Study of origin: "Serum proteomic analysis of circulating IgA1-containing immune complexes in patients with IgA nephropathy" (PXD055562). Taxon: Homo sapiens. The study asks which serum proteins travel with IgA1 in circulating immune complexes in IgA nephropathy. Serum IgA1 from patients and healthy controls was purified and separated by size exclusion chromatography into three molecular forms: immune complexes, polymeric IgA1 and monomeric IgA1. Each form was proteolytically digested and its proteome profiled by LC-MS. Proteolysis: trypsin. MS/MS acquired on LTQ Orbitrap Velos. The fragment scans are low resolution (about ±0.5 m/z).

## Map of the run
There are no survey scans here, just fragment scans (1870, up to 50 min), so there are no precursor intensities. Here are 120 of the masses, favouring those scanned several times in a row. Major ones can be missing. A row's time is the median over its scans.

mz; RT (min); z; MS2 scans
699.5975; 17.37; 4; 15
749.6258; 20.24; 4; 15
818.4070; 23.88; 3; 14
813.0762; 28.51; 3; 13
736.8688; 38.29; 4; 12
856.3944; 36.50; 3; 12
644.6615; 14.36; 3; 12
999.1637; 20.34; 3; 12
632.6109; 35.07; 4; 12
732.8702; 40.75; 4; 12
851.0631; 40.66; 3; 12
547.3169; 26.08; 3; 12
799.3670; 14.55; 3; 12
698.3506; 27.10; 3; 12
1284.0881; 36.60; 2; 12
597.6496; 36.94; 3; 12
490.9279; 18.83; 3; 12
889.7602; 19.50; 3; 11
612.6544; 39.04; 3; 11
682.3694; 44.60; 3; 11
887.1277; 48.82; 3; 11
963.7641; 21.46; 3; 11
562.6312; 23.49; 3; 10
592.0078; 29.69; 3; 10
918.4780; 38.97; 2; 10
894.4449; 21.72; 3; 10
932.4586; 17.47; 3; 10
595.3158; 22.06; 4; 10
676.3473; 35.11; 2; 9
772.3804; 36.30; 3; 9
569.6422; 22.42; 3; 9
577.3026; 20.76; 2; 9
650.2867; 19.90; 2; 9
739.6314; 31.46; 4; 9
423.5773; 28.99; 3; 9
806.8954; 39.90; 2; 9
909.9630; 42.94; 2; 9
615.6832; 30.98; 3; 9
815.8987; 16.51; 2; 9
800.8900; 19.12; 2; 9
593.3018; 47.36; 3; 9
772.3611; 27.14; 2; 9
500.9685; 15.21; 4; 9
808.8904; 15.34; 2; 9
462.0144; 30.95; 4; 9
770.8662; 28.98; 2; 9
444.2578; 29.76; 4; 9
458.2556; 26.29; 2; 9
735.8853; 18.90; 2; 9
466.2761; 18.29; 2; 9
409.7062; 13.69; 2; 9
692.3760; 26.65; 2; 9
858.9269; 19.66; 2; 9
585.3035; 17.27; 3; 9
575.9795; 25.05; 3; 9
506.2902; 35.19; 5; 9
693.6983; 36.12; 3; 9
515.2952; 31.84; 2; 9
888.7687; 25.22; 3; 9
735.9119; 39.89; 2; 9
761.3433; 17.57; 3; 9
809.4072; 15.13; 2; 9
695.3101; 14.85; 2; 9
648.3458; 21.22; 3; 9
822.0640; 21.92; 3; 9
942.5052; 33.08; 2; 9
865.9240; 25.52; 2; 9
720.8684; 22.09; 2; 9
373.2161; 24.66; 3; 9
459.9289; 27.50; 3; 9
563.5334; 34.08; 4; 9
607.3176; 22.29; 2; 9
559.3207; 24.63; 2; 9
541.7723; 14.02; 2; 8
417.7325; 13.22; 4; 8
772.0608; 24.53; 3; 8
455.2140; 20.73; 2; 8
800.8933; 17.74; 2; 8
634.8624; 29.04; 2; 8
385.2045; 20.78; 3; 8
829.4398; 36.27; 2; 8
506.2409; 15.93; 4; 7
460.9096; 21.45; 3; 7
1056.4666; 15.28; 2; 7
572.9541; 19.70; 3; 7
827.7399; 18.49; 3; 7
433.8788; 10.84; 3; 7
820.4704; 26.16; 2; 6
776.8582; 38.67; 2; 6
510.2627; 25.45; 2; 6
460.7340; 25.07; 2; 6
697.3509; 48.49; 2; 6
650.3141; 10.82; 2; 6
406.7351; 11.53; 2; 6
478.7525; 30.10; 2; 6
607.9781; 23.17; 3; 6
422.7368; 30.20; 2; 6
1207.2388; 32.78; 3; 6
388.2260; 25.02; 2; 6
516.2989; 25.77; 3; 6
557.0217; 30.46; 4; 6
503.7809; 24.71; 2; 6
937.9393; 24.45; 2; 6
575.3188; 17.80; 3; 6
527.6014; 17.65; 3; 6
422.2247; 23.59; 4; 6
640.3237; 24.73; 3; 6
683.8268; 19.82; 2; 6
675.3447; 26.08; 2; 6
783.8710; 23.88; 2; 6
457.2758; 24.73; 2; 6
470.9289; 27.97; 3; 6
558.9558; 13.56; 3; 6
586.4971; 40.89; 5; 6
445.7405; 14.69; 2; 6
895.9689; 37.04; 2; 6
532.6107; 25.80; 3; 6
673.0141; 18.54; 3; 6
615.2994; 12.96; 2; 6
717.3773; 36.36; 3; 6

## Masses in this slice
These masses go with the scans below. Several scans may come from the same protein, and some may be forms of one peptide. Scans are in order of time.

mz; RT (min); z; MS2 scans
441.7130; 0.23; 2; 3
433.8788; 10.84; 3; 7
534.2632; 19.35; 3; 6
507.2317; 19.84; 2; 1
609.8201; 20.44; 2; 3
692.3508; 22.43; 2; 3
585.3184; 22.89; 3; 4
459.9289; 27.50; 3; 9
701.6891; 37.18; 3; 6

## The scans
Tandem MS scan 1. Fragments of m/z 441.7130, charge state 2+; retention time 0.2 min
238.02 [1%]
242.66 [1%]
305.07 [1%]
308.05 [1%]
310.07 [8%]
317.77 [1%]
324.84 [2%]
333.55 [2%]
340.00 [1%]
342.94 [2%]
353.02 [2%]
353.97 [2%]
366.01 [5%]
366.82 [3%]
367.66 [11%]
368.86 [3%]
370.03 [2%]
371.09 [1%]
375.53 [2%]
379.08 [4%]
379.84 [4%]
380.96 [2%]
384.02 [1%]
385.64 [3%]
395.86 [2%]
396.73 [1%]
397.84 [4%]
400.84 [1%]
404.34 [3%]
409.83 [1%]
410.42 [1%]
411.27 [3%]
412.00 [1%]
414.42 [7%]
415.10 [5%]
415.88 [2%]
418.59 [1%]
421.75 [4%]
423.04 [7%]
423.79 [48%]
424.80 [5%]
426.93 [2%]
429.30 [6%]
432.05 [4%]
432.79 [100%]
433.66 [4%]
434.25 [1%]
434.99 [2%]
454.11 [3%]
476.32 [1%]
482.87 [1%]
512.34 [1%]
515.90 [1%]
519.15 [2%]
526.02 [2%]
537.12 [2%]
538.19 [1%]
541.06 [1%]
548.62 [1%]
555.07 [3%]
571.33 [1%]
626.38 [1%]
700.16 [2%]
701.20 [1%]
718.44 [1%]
ID: ESTPTYGK (moderate)
From: Connector enhancer of kinase suppressor of ras 2 (CNKSR2, Q8WXI2), if the peptide is right
What each peak is: 432.79: prec-H2O++ | 415.10: b4+

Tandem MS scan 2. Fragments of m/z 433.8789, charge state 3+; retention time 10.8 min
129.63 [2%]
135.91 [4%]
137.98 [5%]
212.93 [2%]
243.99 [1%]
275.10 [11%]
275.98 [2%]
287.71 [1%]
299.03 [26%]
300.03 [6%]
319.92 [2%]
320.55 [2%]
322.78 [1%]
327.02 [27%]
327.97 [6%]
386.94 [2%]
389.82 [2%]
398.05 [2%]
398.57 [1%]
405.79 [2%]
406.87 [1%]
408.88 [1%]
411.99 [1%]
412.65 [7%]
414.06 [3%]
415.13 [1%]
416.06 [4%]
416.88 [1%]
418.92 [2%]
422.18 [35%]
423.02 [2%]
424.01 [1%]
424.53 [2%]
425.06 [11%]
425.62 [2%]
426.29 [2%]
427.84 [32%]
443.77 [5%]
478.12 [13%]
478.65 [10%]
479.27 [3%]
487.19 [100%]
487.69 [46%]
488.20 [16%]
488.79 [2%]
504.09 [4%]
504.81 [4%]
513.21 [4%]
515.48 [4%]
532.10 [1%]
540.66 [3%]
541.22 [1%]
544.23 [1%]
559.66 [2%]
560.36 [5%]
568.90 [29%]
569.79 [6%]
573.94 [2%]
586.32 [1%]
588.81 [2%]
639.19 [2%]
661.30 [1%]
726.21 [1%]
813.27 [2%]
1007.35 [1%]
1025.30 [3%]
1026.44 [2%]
ID: QGSTIGVDFTM(+15.99)K (moderate)
From: Ras-related protein Rab-43 (RAB43, Q86YS6), if the peptide is right
What each peak is: 487.19: b5+ | 427.84: prec-H2O+++ | 813.27: y7+

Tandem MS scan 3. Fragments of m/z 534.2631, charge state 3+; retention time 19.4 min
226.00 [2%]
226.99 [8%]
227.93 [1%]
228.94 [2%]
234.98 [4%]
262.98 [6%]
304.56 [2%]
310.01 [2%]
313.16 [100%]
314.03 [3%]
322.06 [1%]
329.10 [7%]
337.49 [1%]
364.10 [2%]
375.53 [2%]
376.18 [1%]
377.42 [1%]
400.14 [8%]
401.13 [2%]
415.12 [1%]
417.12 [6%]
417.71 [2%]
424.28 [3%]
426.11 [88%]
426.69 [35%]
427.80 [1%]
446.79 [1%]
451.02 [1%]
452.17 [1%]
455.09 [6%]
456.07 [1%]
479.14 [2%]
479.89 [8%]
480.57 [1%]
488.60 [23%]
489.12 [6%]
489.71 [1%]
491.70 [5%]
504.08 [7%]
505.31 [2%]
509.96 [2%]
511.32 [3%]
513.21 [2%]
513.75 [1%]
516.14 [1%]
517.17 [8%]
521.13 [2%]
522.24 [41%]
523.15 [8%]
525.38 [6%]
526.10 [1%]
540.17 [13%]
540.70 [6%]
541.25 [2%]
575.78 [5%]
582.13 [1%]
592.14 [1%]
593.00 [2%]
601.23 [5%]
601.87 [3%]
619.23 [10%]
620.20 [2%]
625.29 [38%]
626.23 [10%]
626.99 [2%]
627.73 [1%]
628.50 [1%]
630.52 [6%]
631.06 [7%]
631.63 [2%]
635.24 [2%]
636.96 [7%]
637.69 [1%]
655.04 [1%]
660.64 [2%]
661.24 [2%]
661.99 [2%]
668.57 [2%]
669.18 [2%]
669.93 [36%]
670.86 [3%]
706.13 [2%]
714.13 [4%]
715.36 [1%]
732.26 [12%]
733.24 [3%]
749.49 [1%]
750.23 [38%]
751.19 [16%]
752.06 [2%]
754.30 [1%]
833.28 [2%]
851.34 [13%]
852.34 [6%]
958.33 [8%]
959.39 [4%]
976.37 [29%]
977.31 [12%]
ID: YVTSAPMPEPQAPGR (very high)
From: Immunoglobulin heavy constant mu (IGHM, P01871) (or a close relative)
What each peak is: 313.16: y6++ | 426.11: y8++ | 522.24: b5+ | 625.29: y6+ | 750.23: b7+ | 669.93: y13++ | 976.37: b9+ | 488.60: b9++ | 751.19: b7+ M+1 | 851.34: y8+ | 540.17: y10++ | 732.26: b7-H2O+ | 977.31: b9+ M+1 | 626.23: y6+ M+1 | 619.23: b6+ or y12++ | 958.33: b9-H2O+ | 523.15: b5+ M+1 | 400.14: y4+ | 479.89: b9-H2O++ | 504.08: b5-H2O+ | 329.10: y3+ | 852.34: y8+ M+1 | 262.98: b2+ | 491.70: y9++ | 575.78: y11++ | 959.39: b9-H2O+ M+1 | 234.98: a2+ | 424.28: b8++ | 733.24: b7-H2O+ M+1 | 401.13: y4+ M+1

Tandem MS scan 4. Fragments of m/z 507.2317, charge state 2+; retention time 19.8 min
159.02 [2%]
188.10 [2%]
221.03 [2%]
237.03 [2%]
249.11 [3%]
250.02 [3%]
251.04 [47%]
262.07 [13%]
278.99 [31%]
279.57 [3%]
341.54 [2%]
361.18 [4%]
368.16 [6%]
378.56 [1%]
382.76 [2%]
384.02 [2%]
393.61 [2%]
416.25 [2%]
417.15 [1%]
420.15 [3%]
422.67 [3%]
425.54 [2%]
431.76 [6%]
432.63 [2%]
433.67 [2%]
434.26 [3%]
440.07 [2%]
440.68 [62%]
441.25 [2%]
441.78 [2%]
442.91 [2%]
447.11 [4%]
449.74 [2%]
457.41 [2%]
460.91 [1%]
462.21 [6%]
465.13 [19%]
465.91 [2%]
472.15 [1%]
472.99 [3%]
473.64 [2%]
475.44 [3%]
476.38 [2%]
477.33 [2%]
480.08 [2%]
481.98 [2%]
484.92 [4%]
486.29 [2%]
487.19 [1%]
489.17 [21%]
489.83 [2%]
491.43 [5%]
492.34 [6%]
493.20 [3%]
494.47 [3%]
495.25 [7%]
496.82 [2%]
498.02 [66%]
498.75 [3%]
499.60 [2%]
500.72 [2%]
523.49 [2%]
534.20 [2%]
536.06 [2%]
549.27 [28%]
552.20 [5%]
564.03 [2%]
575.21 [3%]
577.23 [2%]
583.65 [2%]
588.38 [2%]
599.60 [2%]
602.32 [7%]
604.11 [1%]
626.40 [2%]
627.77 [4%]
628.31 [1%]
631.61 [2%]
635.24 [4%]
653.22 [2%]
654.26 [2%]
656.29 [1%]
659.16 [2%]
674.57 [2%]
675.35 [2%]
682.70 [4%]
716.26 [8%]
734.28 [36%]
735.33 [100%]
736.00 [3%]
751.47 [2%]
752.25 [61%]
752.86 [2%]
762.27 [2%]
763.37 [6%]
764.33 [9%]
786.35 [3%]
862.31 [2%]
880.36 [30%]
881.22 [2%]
ID: DYWSTVKD (very high)
From: Apolipoprotein C-III (APOC3, P02656)
What each peak is: 735.33: y6+ | 498.02: prec-H2O++ | 440.68: b7++ or y7-H2O++ | 752.25: b6+ | 251.04: a2+ | 734.28: b6-H2O+ | 278.99: b2+ | 880.36: b7+ | 549.27: y5+ | 465.13: b3+ | 262.07: y2+ | 462.21: y4+ | 552.20: b4+ | 361.18: y3+ | 447.11: b3-H2O+ | 635.24: b5-H2O+ | 881.22: b7+ M+1 | 862.31: b7-H2O+ | 534.20: b4-H2O+

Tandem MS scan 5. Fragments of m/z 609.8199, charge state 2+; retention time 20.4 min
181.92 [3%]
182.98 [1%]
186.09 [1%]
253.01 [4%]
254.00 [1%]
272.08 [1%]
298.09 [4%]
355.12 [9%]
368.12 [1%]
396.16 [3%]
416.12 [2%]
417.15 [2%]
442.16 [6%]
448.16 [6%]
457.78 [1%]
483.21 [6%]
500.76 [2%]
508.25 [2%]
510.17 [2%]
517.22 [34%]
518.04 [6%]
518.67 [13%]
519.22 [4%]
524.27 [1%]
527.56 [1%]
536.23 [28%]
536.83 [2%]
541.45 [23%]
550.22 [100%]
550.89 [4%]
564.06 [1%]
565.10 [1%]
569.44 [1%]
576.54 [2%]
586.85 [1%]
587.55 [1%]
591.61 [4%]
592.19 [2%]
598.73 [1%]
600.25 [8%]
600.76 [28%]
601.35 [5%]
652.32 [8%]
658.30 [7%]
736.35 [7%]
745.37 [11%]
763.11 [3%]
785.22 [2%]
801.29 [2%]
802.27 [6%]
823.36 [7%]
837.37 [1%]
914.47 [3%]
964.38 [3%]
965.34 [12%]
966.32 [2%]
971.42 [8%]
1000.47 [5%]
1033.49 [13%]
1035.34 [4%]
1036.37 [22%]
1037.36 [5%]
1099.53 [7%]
ID: (-17.03)-QAAKPQPWGPR (high)
From: Pericentrin (PCNT, O95613)
What each peak is: 600.76: prec-H2O++ | 1036.37: y9+ | 518.67: y9++ | 965.34: y8+ | 483.21: y8++ | 1037.36: y9+ M+1 | 966.32: y8+ M+1

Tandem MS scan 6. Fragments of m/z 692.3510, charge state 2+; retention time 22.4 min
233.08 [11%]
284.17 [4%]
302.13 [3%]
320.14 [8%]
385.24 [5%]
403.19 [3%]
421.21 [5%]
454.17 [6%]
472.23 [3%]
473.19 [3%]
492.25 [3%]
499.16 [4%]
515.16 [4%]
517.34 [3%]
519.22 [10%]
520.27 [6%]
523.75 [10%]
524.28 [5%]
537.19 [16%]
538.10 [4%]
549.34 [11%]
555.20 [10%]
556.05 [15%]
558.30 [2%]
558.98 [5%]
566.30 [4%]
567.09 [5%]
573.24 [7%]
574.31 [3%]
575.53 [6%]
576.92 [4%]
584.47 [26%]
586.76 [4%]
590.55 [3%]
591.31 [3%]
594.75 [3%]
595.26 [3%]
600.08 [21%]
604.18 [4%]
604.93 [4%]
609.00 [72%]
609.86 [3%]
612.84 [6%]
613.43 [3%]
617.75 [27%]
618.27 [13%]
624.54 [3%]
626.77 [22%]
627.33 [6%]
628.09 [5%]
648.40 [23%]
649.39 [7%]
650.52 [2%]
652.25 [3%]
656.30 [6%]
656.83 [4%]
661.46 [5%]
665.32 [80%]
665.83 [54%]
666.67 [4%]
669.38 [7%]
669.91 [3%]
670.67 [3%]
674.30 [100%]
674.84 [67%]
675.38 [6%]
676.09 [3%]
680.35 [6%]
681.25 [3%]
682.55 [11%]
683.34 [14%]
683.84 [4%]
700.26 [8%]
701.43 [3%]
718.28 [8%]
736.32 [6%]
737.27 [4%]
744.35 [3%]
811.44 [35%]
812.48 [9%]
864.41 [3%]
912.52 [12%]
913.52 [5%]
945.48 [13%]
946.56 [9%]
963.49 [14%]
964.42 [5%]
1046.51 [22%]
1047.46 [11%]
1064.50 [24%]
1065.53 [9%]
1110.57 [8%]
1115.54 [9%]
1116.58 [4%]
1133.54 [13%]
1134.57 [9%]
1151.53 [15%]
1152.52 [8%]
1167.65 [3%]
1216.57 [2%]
ID: ESGPTTYKVTSTL (very high)
From: Immunoglobulin heavy constant mu (IGHM, P01871) (or a close relative)
What each peak is: 811.44: y7+ | 584.47: y11++ | 1064.50: b10+ | 648.40: y6+ | 626.77: b12++ | 1046.51: b10-H2O+ | 556.05: y10++ | 1151.53: b11+ | 683.34: prec-H2O++ | 963.49: b9+ | 945.48: b9-H2O+ | 1133.54: b11-H2O+ | 912.52: y8+ | 233.08: y2+ | 555.20: b6-H2O+ | 946.56: b9-H2O+ M+1 | 812.48: y7+ M+1 | 1065.53: b10+ M+1 | 320.14: y3+ | 1152.52: b11+ M+1 | 718.28: b7-H2O+ | 1110.57: y10+ | 649.39: y6+ M+1 | 573.24: b6+ | 454.17: b5-H2O+ | 736.32: b7+ | 520.27: y5+ | 421.21: y4+ | 964.42: b9+ M+1 | 913.52: y8+ M+1 | 737.27: b7+ M+1 | 574.31: b6+ M+1 | 1167.65: y11+ | 864.41: b8+ | 472.23: b5+ | 403.19: y4-H2O+ | 302.13: y3-H2O+

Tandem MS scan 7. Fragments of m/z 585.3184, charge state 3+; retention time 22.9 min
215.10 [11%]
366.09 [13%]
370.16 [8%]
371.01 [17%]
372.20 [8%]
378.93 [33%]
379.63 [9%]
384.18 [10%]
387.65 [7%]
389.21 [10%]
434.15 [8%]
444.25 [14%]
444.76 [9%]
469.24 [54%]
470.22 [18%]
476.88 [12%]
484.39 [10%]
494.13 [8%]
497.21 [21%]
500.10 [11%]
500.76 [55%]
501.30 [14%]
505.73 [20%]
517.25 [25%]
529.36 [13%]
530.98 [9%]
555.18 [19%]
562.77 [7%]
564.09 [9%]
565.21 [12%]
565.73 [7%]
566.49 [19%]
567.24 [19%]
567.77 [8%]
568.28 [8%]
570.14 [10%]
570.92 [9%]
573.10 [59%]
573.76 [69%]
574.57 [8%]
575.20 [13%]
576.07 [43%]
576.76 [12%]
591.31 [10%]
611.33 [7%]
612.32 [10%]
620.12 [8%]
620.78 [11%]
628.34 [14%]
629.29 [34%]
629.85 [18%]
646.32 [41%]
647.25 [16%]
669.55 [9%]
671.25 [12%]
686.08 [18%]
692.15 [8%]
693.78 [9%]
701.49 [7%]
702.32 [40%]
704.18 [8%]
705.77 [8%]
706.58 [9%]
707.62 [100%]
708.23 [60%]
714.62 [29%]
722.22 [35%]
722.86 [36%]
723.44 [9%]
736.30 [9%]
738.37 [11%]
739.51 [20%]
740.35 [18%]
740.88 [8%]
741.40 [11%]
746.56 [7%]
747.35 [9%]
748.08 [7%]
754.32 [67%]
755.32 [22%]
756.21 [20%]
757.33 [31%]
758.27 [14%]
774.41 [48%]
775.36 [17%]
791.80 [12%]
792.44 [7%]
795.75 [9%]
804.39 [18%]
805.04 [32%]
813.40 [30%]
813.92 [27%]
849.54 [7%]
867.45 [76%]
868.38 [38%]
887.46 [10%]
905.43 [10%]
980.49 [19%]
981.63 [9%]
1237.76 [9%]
ID: (-17.03)-QGASGIKEIIQEKQNK (very high)
From: Vitamin K-dependent protein S (PROS1, P07225)
What each peak is: 867.45: b9+ | 754.32: b8+ | 500.76: y8++ | 469.24: a6+ | 774.41: y6+ | 646.32: y5+ | 868.38: b9+ M+1 | 629.29: y10++ | 714.62: y12++ | 517.25: y4+ | 755.32: b8+ M+1 | 497.21: b6+ | 980.49: b10+ | 804.39: b15++ | 686.08: y11++ | 775.36: y6+ M+1 | 647.25: y5+ M+1 | 628.34: y5-H2O+ | 444.25: y7++ | 366.09: b5-H2O+ | 565.21: y9++ | 738.37: b14-H2O++ | 389.21: y3+ | 384.18: b5+ | 887.46: y7+ | 981.63: b10+ M+1 | 736.30: b8-H2O+ | 747.35: b14++ | 434.15: b9++ | 387.65: y6++

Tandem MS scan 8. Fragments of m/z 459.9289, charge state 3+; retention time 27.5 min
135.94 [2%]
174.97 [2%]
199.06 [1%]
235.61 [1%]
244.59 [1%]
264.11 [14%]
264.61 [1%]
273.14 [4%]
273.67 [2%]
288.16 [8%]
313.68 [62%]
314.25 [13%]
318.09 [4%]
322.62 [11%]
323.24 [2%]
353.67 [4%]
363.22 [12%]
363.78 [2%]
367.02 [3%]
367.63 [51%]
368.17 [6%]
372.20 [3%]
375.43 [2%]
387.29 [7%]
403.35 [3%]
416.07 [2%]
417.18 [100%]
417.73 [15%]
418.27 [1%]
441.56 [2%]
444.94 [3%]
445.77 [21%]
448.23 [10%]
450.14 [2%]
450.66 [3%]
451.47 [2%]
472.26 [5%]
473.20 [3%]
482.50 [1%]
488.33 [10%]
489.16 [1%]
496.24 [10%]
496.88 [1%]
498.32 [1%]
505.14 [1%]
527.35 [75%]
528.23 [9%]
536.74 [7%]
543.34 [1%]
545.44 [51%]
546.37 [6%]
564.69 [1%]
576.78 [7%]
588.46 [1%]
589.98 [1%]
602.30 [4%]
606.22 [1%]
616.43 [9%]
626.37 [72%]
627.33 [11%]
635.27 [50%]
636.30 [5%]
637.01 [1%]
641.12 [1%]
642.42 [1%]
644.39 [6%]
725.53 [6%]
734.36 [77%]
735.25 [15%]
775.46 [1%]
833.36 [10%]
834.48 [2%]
ID: YITNLEVKELR (low); or YLTNLEVKELR (low)
From: Testis-specific Y-encoded-like protein 6 (TSPYL6, Q8N831) (or a close relative)
What each peak is (first sequence): 417.18: y3+ | 734.36: b6+ | 527.35: y4-H2O+ | 313.68: y5-H2O++ | 545.44: y4+ | 367.63: b6++ | 735.25: b6+ M+1 | 322.62: y5++ | 833.36: b7+ | 528.23: y4-H2O+ M+1 | 288.16: y2+ | 387.29: y6++ | 536.74: b9-H2O++ | 644.39: y5+ | 546.37: y4+ M+1 | 472.26: b8-H2O++ | 602.30: b10++ | 273.14: y4++ | 834.48: b7+ M+1

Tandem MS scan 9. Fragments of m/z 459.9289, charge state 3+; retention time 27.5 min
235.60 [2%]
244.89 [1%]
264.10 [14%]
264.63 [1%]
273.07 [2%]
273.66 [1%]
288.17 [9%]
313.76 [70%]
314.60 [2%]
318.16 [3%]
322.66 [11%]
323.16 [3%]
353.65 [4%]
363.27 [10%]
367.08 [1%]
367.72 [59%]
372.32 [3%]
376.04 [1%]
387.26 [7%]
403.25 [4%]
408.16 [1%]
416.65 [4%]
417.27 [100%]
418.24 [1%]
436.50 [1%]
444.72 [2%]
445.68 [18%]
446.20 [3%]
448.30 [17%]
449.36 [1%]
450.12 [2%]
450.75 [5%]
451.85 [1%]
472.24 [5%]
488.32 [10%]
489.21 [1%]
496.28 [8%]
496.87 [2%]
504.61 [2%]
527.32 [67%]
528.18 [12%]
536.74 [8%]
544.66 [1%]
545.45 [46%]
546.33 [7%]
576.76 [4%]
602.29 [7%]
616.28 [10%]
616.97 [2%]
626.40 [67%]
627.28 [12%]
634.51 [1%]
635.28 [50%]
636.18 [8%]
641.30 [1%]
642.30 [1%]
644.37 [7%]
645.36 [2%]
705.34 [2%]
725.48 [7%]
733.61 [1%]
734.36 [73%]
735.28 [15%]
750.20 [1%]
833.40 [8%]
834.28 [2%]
ID: YITNLEVKELR (low); or YLTNLEVKELR (low)
From: Testis-specific Y-encoded-like protein 6 (TSPYL6, Q8N831) (or a close relative)
What each peak is (first sequence): 417.27: y3+ | 734.36: b6+ | 527.32: y4-H2O+ | 367.72: b6++ | 545.45: y4+ | 735.28: b6+ M+1 | 528.18: y4-H2O+ M+1 | 322.66: y5++ | 288.17: y2+ | 833.40: b7+ | 644.37: y5+ | 602.29: b10++ | 387.26: y6++ | 546.33: y4+ M+1 | 834.28: b7+ M+1 | 645.36: y5+ M+1 | 418.24: y3+ M+1

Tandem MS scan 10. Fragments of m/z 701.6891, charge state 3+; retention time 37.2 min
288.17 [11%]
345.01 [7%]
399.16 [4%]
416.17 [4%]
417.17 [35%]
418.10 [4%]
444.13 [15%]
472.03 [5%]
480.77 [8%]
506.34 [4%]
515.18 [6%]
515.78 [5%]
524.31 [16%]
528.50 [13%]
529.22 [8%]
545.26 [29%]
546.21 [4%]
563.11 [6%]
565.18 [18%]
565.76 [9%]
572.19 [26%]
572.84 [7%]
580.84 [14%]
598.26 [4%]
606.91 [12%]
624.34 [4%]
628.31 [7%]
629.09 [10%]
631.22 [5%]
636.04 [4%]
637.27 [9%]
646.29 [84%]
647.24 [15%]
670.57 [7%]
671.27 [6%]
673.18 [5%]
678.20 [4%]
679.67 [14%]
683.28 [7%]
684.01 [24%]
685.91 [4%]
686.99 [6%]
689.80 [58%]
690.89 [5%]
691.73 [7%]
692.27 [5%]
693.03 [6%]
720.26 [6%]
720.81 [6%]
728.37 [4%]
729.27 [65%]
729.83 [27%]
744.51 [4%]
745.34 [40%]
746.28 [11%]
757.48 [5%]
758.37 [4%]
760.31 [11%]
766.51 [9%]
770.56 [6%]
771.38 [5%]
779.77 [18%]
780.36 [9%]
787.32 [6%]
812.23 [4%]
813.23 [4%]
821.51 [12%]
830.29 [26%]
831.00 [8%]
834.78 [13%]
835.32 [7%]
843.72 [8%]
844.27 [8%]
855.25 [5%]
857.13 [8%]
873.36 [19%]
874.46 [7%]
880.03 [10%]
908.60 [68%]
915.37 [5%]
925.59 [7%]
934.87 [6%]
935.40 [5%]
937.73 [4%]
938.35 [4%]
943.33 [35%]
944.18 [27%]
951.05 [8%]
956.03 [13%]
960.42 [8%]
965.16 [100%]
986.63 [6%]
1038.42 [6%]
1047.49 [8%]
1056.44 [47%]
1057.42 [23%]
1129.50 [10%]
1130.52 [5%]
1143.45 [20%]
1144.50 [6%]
ID: (+42.01)-MNRHHLQDHFLEIDKK (very high)
From: Hydroxycarboxylic acid receptor 2 (HCAR2, Q8TDS4) (or a close relative)
What each peak is: 965.16: y15++ | 908.60: y14++ | 1056.44: b8-H2O+ | 745.34: y6+ | 830.29: y13++ | 1057.42: b8-H2O+ M+1 | 444.13: b3+ | 679.67: b10++ | 821.51: y13-H2O++ | 288.17: b2+ | 746.28: y6+ M+1 | 637.27: y10++ | 572.84: y9++ | 515.18: y8++

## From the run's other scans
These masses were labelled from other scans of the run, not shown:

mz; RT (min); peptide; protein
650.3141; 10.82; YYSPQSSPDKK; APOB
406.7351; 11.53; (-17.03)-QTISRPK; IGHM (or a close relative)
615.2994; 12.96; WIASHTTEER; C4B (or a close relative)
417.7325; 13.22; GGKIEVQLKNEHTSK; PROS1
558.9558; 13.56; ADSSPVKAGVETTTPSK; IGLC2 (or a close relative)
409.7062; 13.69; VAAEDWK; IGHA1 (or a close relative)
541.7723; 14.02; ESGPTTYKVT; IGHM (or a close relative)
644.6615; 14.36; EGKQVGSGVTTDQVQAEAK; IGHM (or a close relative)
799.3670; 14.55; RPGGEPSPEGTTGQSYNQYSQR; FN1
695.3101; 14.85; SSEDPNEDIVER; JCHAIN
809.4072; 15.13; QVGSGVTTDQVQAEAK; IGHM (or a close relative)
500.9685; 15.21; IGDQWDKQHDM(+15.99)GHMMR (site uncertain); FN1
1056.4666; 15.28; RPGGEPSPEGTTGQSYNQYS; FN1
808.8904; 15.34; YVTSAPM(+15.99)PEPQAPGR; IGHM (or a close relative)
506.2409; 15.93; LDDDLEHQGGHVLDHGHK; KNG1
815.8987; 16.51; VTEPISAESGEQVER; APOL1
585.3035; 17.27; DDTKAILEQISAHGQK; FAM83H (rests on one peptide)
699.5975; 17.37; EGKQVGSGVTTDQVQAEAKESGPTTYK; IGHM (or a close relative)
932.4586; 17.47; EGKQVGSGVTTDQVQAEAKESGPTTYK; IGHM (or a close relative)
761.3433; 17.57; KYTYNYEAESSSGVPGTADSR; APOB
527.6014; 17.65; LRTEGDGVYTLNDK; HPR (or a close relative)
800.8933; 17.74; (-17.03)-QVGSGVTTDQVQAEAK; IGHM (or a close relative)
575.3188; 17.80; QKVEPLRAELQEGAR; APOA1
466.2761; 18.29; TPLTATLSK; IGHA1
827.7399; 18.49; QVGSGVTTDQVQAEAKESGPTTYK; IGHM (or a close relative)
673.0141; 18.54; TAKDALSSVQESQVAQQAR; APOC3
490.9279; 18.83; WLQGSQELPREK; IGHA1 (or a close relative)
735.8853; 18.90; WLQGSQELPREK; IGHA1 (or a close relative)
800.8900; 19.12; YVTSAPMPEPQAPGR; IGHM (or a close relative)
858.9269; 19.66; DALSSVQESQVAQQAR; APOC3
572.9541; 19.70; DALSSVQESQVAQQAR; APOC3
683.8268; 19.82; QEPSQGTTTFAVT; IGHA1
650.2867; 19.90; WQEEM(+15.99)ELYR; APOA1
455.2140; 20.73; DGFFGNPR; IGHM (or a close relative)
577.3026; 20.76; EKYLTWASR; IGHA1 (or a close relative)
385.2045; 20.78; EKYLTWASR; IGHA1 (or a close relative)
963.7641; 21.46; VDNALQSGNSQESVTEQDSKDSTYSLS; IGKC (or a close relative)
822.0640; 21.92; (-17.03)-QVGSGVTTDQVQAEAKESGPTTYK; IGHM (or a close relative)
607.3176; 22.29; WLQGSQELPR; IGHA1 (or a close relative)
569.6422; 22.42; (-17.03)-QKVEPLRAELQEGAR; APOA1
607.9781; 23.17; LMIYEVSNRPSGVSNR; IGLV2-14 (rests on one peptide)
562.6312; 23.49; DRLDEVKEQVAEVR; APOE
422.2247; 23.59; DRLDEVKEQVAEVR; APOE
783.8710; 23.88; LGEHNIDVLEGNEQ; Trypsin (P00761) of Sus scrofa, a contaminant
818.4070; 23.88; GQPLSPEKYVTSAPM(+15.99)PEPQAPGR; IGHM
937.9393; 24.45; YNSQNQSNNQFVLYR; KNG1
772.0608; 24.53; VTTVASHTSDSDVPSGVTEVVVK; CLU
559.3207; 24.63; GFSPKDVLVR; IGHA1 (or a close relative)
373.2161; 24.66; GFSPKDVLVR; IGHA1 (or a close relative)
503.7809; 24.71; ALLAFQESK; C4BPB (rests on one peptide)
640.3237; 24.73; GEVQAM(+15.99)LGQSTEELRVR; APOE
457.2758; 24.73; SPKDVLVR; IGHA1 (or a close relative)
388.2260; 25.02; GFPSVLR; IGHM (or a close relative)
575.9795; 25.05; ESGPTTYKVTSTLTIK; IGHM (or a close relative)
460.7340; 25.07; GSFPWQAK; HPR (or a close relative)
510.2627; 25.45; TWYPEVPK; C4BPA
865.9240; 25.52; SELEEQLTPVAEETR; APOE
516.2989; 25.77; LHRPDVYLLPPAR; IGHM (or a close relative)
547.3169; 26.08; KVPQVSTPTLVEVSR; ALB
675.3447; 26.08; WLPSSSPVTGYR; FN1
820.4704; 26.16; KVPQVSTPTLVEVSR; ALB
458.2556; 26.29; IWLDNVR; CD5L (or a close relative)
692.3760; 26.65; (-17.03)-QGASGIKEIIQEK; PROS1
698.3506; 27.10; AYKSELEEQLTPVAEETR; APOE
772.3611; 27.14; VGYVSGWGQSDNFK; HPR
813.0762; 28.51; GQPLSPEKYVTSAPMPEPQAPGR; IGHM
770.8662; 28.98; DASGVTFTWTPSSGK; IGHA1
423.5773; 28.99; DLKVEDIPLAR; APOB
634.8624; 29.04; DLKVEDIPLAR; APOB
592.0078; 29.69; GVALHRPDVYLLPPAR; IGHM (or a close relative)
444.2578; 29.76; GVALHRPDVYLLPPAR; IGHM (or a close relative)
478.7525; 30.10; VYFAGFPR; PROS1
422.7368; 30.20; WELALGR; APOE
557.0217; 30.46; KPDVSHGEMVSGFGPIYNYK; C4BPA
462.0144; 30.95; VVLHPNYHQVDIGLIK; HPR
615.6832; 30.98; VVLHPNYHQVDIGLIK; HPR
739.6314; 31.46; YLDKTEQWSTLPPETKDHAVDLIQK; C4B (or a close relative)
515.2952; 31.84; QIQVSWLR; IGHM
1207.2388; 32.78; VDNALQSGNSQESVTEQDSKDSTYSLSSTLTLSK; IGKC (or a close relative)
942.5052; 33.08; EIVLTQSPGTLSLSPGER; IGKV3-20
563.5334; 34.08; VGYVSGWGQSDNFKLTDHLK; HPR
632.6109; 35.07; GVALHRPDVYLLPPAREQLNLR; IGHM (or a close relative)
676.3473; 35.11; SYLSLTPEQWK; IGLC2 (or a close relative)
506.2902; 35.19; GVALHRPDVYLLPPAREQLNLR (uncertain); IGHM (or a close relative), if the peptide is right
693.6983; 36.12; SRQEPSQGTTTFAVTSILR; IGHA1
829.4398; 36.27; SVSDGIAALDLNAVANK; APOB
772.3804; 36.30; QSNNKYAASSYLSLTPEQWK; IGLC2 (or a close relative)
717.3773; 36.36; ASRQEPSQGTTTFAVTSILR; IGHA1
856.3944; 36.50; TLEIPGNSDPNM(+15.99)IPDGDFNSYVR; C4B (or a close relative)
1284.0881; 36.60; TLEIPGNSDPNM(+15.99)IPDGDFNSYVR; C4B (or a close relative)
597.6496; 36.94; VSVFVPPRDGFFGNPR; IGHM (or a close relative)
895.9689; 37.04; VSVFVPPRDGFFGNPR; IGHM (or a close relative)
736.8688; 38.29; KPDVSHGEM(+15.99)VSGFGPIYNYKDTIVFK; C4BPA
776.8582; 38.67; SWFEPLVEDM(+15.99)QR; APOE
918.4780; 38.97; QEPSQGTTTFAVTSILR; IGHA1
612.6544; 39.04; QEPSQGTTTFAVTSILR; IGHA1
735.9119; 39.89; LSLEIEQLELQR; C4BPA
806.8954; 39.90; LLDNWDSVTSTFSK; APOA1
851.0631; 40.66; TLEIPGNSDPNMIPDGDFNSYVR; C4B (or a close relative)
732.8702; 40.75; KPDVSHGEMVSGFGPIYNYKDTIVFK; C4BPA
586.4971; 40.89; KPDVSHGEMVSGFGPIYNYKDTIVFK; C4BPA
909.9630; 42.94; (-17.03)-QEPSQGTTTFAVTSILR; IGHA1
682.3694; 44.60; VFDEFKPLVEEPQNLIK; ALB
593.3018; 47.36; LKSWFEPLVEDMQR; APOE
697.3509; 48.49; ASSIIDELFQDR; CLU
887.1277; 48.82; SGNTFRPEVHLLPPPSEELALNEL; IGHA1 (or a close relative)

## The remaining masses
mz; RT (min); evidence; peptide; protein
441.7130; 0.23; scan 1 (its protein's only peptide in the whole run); ESTPTYGK (uncertain); CNKSR2, if the peptide is right (rests on one peptide)
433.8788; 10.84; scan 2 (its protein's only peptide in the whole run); QGSTIGVDFTM(+15.99)K (uncertain); RAB43, if the peptide is right (rests on one peptide)
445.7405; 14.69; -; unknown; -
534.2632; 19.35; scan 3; YVTSAPMPEPQAPGR; IGHM (or a close relative)
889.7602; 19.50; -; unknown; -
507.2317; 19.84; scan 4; DYWSTVKD; APOC3
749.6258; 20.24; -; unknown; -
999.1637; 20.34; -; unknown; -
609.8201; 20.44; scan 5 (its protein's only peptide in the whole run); (-17.03)-QAAKPQPWGPR; PCNT (rests on one peptide)
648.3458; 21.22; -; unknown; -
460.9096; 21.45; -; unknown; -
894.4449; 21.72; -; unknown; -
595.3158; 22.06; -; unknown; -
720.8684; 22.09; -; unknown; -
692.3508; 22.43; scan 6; ESGPTTYKVTSTL; IGHM (or a close relative)
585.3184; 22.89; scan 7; (-17.03)-QGASGIKEIIQEKQNK; PROS1
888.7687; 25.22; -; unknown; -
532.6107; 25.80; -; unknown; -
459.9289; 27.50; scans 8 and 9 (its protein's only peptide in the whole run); YITNLEVKELR (I or L uncertain); TSPYL6 (or a close relative) (rests on one peptide)
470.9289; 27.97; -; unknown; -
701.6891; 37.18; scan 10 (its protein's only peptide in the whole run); (+42.01)-MNRHHLQDHFLEIDKK; HCAR2 (or a close relative) (rests on one peptide)

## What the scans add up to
- Scans 3 and 6: 2 peptides of Immunoglobulin heavy constant mu (IGHM, P01871). These scans cover residues 170-182 and 377-391 of its 474 residues. Each could also come from a close relative.